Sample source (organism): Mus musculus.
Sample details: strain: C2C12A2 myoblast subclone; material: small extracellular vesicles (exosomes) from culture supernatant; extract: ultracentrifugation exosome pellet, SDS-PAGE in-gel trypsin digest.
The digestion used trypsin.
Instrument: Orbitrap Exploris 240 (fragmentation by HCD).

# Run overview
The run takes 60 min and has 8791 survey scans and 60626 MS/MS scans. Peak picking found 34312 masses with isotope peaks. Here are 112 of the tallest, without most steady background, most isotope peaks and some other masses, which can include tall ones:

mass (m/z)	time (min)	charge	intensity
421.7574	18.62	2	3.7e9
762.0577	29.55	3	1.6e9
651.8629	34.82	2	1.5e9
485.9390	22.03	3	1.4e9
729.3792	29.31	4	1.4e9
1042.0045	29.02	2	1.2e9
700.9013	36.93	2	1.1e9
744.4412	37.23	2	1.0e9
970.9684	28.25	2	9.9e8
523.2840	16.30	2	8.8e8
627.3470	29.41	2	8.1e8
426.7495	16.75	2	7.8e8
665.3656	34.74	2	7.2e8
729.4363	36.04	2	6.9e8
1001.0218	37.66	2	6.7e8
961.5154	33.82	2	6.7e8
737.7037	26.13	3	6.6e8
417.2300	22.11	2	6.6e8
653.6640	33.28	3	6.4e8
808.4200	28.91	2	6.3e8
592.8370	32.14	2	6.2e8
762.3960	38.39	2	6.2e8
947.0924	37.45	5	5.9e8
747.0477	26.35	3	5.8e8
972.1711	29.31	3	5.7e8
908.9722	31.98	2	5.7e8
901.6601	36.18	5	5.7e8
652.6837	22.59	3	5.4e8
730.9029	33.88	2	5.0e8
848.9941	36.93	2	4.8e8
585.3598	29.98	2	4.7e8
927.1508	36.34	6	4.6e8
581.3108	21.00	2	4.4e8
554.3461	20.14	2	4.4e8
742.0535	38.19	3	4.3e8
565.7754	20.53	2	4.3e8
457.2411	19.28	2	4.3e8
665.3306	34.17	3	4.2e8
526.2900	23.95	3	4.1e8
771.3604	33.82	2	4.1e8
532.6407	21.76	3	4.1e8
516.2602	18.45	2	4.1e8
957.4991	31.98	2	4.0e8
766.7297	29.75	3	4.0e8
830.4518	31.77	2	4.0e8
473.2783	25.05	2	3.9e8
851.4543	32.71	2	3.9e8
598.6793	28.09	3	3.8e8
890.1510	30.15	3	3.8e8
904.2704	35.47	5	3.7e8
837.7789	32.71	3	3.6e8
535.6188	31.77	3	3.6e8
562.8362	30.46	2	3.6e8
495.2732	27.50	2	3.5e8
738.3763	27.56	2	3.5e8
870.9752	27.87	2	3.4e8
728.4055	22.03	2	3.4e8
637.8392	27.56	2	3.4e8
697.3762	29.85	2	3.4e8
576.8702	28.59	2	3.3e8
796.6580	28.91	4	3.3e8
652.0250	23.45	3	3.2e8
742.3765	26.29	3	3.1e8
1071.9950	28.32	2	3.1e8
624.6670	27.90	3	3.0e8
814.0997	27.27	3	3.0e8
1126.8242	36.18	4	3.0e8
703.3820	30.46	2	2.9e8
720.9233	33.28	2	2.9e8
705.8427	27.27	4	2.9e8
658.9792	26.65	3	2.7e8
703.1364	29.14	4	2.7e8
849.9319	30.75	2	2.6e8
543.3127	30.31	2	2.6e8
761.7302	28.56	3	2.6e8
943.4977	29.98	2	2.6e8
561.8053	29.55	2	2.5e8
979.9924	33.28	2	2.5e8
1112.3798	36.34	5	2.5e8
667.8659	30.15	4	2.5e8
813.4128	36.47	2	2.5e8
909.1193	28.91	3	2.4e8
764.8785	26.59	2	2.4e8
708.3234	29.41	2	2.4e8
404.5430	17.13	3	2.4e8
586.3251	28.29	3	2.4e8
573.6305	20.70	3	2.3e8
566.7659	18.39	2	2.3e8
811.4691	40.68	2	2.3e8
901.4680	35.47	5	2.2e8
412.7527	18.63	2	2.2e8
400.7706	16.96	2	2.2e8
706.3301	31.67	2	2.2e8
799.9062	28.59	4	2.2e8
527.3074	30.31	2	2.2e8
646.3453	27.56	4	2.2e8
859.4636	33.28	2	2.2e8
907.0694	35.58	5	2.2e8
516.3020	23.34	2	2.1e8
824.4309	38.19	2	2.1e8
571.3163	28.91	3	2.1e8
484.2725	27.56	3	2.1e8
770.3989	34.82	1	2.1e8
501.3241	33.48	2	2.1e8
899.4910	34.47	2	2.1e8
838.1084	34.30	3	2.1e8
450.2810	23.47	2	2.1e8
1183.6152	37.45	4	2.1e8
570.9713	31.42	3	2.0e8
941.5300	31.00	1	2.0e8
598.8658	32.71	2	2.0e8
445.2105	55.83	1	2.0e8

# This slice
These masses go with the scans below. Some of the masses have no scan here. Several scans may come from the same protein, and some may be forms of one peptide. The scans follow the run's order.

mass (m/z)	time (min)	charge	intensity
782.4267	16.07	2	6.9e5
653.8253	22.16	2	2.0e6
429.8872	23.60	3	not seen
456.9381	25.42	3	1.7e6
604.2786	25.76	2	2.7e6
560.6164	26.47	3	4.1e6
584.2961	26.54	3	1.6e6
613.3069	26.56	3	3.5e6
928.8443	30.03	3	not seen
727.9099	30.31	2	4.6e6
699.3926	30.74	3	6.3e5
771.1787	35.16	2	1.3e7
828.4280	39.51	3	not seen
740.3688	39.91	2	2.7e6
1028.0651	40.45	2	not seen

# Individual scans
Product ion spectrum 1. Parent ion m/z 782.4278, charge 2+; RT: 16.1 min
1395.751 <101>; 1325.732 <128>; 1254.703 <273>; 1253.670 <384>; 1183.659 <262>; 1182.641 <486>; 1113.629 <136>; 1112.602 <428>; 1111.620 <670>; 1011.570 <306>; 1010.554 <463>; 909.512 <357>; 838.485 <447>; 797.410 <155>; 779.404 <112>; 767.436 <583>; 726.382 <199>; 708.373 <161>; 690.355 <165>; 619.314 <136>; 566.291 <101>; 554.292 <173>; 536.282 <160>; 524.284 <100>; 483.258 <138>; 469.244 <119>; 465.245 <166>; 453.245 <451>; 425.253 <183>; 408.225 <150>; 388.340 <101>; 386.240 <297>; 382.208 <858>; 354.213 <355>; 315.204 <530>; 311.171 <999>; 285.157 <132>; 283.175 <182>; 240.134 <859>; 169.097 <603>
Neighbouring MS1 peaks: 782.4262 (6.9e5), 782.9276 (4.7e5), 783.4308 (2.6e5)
ID: APAAPANTLAIVPDSR (0.90)
Fragment assignments: b4+ 311.171 | b3+ 240.134 | b2+ 169.097 | y12+ 1253.670 | a4+ 283.175 | b5+ 408.225 | y14+ 1395.751

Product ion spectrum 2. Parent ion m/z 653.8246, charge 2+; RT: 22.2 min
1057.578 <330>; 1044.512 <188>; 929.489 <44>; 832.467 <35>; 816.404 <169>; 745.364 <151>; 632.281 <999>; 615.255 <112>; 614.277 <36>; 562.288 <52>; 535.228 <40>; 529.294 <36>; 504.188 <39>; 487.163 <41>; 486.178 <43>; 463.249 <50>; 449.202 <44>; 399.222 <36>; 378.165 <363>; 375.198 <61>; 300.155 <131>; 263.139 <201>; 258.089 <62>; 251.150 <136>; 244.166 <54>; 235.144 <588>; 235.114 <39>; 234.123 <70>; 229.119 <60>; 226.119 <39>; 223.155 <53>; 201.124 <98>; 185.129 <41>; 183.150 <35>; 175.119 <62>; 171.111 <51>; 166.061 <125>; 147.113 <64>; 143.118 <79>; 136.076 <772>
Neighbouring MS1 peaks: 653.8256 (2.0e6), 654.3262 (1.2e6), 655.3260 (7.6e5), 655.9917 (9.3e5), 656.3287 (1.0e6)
ID: YVDDGLHFVNK (0.90)
Fragment assignments: imm. Y 136.076 | a2+ 235.144 | b3+ 378.165 | b2+ 263.139 | y9+ 1044.512 | int(LH) 251.150 | int(GL-CO) 143.118 | y1+ 147.113 | int(LH-CO) 223.155 | int(GL) 171.111 | y8+ 929.489 | y7-NH3++ 399.222

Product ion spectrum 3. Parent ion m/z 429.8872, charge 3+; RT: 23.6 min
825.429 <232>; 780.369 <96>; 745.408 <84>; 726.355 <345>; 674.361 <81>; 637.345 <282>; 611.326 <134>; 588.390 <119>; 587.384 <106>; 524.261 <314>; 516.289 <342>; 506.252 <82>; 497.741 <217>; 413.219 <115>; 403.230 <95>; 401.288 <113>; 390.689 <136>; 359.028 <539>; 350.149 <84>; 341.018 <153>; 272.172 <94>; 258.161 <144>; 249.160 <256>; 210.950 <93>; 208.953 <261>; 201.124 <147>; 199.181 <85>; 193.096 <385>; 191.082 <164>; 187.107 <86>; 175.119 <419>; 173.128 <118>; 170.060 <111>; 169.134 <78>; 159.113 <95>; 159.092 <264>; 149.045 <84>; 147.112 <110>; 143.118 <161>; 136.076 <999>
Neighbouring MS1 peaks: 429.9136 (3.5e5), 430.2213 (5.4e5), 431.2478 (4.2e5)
ID: IYWVDAHLDR (0.99)
Fragment assignments: imm. Y 136.076 | y1+ 175.119 | y6+ 726.355 | imm. W 159.092 | a2+ 249.160 | y7+ 825.429 | y8-NH3++ 497.741 | y5+ 611.326 | y7++ 413.219 | y3+ 403.230 | int(YW) 350.149 | y8++ 506.252

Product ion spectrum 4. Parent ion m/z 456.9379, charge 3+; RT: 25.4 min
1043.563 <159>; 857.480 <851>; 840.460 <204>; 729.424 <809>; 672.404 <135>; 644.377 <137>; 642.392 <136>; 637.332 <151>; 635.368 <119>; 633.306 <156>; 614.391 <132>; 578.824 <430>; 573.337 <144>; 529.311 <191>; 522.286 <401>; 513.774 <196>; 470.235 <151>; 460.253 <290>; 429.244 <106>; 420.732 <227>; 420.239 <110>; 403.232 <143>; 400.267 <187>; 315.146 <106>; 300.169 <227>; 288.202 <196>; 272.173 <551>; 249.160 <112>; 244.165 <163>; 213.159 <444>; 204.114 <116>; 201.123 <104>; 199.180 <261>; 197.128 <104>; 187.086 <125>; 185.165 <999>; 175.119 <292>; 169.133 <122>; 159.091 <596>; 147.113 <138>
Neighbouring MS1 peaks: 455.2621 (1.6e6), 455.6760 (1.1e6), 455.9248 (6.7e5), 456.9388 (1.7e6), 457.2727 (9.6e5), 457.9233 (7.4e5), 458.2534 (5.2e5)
ID: VLLWQSLEKPR (0.99)
Fragment assignments: a2+ 185.165 | y7+ 857.480 | y6+ 729.424 | imm. W 159.091 | y2+ 272.173 | b2+ 213.159 | y9++ 578.824 | y8++ 522.286 | y1+ 175.119 | int(LW) 300.169 | y7-NH3++ 420.732 | y7-NH3+ 840.460 | y8-NH3++ 513.774 | y4+ 529.311 | y3+ 400.267 | y8+ 1043.563 | y5+ 642.392 | y10++ 635.368 | y7-H2O++ 420.239 | y7++ 429.244 | int(WQ) 315.146 | int(SL) 201.123

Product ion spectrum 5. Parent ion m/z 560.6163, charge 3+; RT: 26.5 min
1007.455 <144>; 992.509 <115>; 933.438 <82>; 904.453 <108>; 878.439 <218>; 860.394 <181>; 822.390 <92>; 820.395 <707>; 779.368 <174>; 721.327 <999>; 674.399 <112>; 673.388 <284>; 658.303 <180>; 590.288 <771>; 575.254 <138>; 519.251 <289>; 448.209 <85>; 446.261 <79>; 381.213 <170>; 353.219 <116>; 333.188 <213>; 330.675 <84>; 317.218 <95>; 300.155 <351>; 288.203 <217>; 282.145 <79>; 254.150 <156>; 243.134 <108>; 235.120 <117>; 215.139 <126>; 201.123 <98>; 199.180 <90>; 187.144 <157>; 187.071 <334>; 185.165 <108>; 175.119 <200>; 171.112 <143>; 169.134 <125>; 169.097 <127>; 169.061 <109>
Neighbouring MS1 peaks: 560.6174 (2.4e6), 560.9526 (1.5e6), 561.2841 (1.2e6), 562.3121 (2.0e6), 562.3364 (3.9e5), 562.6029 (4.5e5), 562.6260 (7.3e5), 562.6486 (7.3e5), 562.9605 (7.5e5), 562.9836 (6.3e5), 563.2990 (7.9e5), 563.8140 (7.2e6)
ID: APHPGDIGDFINEGLK (0.90)
Fragment assignments: y6+ 673.388 | b9+ 860.394 | b10+ 1007.455 | b6+ 575.254 | b2+ 169.097 | y9+ 992.509 | y3+ 317.218 | y4+ 446.261

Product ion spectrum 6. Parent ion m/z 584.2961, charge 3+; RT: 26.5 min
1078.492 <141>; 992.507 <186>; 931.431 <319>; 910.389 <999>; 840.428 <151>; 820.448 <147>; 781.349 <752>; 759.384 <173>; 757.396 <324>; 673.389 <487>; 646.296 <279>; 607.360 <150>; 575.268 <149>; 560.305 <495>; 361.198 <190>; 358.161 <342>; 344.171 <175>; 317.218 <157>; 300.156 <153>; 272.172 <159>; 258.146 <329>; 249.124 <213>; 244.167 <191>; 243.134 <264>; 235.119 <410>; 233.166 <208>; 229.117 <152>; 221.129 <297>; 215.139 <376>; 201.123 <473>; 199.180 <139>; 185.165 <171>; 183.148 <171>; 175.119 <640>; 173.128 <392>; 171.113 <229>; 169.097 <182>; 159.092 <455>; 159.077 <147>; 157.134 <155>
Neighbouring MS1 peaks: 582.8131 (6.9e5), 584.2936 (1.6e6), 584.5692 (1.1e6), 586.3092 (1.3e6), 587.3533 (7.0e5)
Relative to scan 5, this peptide measures about 71.04 Da heavier. The peaks in common include that scan's y3+, y6+ and y9+. Shifted by that mass: that scan's b6+ to 646.296 (b7+ here), b9+ to 931.431 (b10+ here), b10+ to 1078.492 (b11+ here).
ID: AAPHPGDIGDFINEGLK (0.90)
Fragment assignments: y5+ 560.305 | y6+ 673.389 | b10+ 931.431 | b7+ 646.296 | y9+ 992.507 | b8+ 759.384 | y3+ 317.218 | int(EGL) 300.156 | y16++ 840.428 | y7+ 820.448 | b11+ 1078.492

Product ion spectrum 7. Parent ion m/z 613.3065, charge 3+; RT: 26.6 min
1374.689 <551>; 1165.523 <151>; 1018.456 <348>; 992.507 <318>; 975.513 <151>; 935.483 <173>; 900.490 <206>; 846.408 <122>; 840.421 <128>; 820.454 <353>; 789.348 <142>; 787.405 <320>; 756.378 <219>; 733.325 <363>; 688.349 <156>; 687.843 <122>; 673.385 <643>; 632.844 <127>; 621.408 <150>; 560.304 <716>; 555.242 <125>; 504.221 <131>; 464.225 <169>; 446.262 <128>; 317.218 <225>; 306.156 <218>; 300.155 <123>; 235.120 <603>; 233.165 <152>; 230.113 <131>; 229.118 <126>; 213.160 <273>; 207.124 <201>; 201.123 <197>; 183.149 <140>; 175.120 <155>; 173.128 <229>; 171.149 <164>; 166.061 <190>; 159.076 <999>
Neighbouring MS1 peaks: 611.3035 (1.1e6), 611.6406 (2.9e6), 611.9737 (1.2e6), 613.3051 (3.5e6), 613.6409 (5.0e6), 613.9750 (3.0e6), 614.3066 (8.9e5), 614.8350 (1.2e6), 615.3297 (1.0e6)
Relative to scan 6, this peptide measures about 87.03 Da heavier. Shared peaks include scan 6's y3+, y5+, y6+, y7+, y9+ and y16++. Shifted by that mass: scan 6's b7+ to 733.325 (b8+ here), b8+ to 846.408 (b9+ here), b10+ to 1018.456 (b11+ here), b11+ to 1165.523 (b12+ here).
ID: SAAPHPGDIGDFINEGLK (0.99)
Fragment assignments: b2+ 159.076 | y5+ 560.304 | y6+ 673.385 | int(PH) 235.120 | y13+ 1374.689 | b8+ 733.325 | y7+ 820.454 | b11+ 1018.456 | y9+ 992.507 | y3+ 317.218 | y14++ 756.378 | int(APH) 306.156 | int(PH-CO) 207.124 | int(DI-CO) 201.123 | y8+ 935.483 | b5+ 464.225 | y13++ 13C 688.349 | b12+ 1165.523 | b3+ 230.113 | int(PHPGD) 504.221 | y4+ 446.262 | y16++ 840.421 | int(DI) 229.118 | int(PGDIGD) 555.242 | int(EGL) 300.155 | y13++ 687.843 | b9+ 846.408

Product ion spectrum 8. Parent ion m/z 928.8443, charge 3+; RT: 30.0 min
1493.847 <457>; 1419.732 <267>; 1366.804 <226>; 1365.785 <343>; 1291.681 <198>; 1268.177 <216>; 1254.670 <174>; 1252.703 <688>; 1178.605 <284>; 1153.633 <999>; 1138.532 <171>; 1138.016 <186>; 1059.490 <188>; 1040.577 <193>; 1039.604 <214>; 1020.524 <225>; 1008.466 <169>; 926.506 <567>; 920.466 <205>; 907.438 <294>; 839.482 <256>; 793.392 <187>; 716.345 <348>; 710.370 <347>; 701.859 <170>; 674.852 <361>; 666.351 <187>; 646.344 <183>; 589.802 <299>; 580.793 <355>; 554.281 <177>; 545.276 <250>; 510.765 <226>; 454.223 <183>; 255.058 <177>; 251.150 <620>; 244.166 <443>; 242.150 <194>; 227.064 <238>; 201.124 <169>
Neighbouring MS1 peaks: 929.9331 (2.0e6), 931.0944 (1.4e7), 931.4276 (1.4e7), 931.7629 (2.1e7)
ID: LHGTAGGAQNLSALGALVNLSNAHLGSIK (0.99)
Fragment assignments: y11+ 1153.633 | y12+ 1252.703 | b2+ 251.150 | y9+ 926.506 | y15+ 1493.847 | b15++ 674.852 | b13-H2O++ 580.793 | b16++ 710.370 | y13+ 1365.785 | b13++ 589.802 | b10+ 907.438 | b13+ 1178.605 | b16+ 1419.732 | y8+ 839.482 | b12-H2O++ 545.276 | b11++ 510.765 | b11+ 1020.524 | b14+ 1291.681 | int(ALG) 242.150 | b9+ 793.392 | b10++ 454.223 | b14++ 646.344 | b12++ 554.281 | b16-NH3++ 701.859 | int(LS) 201.124

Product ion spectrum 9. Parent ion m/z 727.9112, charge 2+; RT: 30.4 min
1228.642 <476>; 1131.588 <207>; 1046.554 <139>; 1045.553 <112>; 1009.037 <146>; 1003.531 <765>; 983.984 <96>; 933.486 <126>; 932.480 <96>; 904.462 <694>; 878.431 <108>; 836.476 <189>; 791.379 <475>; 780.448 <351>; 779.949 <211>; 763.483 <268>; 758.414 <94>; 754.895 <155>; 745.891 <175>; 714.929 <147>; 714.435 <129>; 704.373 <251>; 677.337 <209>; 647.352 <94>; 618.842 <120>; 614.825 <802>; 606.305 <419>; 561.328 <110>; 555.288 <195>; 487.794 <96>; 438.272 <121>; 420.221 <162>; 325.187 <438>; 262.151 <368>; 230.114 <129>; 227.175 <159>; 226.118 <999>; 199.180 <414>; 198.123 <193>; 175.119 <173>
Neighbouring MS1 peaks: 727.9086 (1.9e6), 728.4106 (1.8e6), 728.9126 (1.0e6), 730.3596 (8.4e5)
ID: LLPQVLNAWSTGR (0.99)
Fragment assignments: int(PQ) 226.118 | y11++ 614.825 | y9+ 1003.531 | y8+ 904.462 | y11+ 1228.642 | y7+ 791.379 | int(PQV) 325.187 | y5+ 606.305 | a2+ 199.180 | y6+ 677.337 | y10+ 1131.588 | int(PQ-CO) 198.123 | y1+ 175.119 | y4+ 420.221 | b2+ 227.175 | int(LPQV) 438.272

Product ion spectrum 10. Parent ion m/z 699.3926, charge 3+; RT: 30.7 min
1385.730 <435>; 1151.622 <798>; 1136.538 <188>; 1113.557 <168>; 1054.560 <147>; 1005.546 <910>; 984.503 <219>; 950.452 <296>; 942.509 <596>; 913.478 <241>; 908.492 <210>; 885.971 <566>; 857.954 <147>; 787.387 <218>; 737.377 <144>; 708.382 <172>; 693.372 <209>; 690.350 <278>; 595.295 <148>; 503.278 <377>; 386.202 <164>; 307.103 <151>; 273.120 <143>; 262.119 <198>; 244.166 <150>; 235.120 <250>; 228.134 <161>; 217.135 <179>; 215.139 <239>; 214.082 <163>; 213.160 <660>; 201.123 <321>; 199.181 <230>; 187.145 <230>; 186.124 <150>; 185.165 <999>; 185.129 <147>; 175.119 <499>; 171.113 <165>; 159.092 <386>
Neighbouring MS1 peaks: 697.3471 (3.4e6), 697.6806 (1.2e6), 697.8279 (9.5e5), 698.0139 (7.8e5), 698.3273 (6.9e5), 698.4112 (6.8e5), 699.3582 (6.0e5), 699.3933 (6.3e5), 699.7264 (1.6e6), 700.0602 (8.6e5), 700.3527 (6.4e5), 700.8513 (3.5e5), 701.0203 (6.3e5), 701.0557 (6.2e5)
ID: VLIGSQLPHPFGLTLYGQR (0.90)
Fragment assignments: a2+ 185.165 | y10+ 1151.622 | b2+ 213.160 | y17++ 942.509 | y16++ 885.971 | y1+ 175.119 | y12+ 1385.730 | int(PH) 235.120 | int(LT) 215.139 | int(LT-CO) 187.145 | y12++ 693.372 | int(IG) 171.113 | int(IGSQ) 386.202 | y9+ 1054.560 | int(GSQ) 273.120

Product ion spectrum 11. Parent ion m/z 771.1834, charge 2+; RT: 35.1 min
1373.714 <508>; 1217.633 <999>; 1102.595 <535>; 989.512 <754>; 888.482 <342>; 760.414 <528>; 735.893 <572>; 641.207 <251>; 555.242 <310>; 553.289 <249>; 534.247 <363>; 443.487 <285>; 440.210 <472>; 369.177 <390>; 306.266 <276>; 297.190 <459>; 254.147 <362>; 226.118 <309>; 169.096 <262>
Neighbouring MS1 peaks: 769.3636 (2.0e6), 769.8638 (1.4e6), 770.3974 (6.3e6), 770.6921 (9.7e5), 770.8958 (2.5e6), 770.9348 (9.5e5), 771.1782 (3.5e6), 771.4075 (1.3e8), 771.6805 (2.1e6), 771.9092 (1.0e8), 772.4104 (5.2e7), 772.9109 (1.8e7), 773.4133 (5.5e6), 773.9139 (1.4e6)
ID: none found

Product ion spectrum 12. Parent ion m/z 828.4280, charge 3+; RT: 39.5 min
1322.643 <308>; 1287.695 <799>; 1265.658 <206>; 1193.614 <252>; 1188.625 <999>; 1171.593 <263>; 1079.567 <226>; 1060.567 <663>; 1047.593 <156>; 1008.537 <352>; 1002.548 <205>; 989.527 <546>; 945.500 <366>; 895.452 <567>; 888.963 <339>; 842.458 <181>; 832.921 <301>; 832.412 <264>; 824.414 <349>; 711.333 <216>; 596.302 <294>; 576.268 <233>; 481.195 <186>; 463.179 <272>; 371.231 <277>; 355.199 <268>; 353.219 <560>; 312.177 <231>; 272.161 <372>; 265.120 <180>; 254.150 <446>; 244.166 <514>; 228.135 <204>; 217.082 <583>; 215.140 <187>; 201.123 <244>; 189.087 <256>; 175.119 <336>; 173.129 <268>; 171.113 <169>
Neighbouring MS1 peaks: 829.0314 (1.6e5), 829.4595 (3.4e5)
ID: SEYTLLLNNLENAIALDFHHR (0.99)
Fragment assignments: b2+ 217.082 | y7+ 895.452 | y16++ 945.500 | y8+ 1008.537 | y6+ 824.414 | y15++ 888.963 | y1+ 175.119 | y11+ 1322.643 | y14++ 13C 832.921 | y4+ 596.302 | b4-H2O+ 463.179 | y14++ 832.412 | a2+ 189.087 | y10+ 1193.614 | b5-H2O+ 576.268 | y2+ 312.177 | y9+ 1079.567 | y5+ 711.333 | int(LN) 228.135 | int(TL) 215.140 | b4+ 481.195 | int(YT) 265.120

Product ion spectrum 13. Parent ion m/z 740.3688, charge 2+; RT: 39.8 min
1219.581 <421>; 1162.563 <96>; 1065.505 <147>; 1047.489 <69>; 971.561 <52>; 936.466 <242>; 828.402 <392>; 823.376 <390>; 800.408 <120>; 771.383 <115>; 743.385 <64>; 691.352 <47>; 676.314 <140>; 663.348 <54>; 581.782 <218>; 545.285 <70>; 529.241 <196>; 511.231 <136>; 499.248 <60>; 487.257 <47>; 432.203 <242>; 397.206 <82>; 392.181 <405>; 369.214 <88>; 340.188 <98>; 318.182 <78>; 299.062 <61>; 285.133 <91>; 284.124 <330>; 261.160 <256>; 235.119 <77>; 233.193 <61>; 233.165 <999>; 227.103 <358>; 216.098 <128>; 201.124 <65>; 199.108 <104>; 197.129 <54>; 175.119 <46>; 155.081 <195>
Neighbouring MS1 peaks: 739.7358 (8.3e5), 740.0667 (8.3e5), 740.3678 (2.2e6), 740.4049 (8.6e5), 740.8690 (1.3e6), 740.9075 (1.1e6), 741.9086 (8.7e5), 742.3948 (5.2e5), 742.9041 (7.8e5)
ID: FLGPEIFFHPEF (0.99)
Fragment assignments: a2+ 233.165 | y10+ 1219.581 | y3+ 392.181 | y6+ 823.376 | int(PE) 227.103 | int(GPE) 284.124 | b2+ 261.160 | int(FFH) 432.203 | y7+ 936.466 | y9++ 581.782 | y4+ 529.241 | int(GP) 155.081 | y8+ 1065.505 | y5+ 676.314 | y4-H2O+ 511.231 | int(PEIFFH) 771.383 | int(PE-CO) 199.108 | int(PEI) 340.188 | y9+ 1162.563 | int(FH) 285.133 | int(LGPE) 397.206 | b3+ 318.182 | int(HP) 235.119 | int(IFFH) 545.285 | y8-H2O+ 1047.489 | int(PEIF) 487.257

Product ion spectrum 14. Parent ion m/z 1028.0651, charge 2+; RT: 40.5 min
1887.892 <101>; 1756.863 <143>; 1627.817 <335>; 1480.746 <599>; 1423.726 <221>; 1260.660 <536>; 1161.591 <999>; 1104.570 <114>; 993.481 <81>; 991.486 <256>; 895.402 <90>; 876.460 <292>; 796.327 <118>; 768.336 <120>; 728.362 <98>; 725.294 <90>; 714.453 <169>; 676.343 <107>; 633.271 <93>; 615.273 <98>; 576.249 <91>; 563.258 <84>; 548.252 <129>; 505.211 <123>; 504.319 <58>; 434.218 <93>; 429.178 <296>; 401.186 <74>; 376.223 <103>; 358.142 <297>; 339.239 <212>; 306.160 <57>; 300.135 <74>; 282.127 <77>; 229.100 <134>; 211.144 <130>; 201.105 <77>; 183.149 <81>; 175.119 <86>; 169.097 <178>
ID: IGEWELIQESGVPLKPLF (0.90)
Fragment assignments: y6+ 714.453 | y3+ 376.223 | b5+ 615.273 | b6+ 728.362 | y4+ 504.319
Probably mixed in: APMEFGYVGIDSILEQMR (2+), giving b2+ 169.097 | y1+ 175.119 | y2+ 306.160 | b4+ 429.178 | y3+ 434.218 | y4+ 563.258 | b5+ 576.249 | b6+ 633.271 | y5+ 676.343 | y7+ 876.460 | b8+ 895.402 | y8+ 991.486 | y9+ 1104.570 | y10+ 1161.591 | y11+ 1260.660 | y12+ 1423.726 | y13+ 1480.746 | y14+ 1627.817 | y15+ 1756.863 | y16+ 1887.892

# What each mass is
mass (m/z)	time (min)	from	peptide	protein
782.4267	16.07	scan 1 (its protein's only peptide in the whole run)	APAAPANTLAIVPDSR	Trpm3 (rests on one peptide)
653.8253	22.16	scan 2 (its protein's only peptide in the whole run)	YVDDGLHFVNK	Dnah6 (rests on one peptide)
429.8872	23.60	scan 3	IYWVDAHLDR	Lrp4
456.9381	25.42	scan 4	VLLWQSLEKPR	Lrp4
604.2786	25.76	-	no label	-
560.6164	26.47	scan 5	APHPGDIGDFINEGLK	Cdh2
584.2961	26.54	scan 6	AAPHPGDIGDFINEGLK	Cdh2
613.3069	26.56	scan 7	SAAPHPGDIGDFINEGLK	Cdh2
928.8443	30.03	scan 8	LHGTAGGAQNLSALGALVNLSNAHLGSIK	Pelp1
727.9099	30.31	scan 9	LLPQVLNAWSTGR	Pelp1
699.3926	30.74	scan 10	VLIGSQLPHPFGLTLYGQR	Lrp4
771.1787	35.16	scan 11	no label	-
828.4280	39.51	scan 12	SEYTLLLNNLENAIALDFHHR	Lrp4
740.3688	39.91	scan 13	FLGPEIFFHPEF	Actr3 (or a close relative)
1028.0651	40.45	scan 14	IGEWELIQESGVPLKPLF	Usp5

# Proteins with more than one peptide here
- Scans 3, 4, 10 and 12: 4 peptides of Low-density lipoprotein receptor-related protein 4 (Lrp4, Q8VI56). These scans cover residues 458-478, 547-557, 939-957 and 1529-1538 of its 1905 residues.
- Scans 5, 6 and 7: 3 peptides of Cadherin-2 (Cdh2, P15116). These scans cover residues 824-841 of its 906 residues.
- Scans 8 and 9: 2 peptides of Proline-, glutamic acid- and leucine-rich protein 1 (Pelp1, Q9DBD5). These scans cover residues 75-103 and 402-414 of its 1123 residues.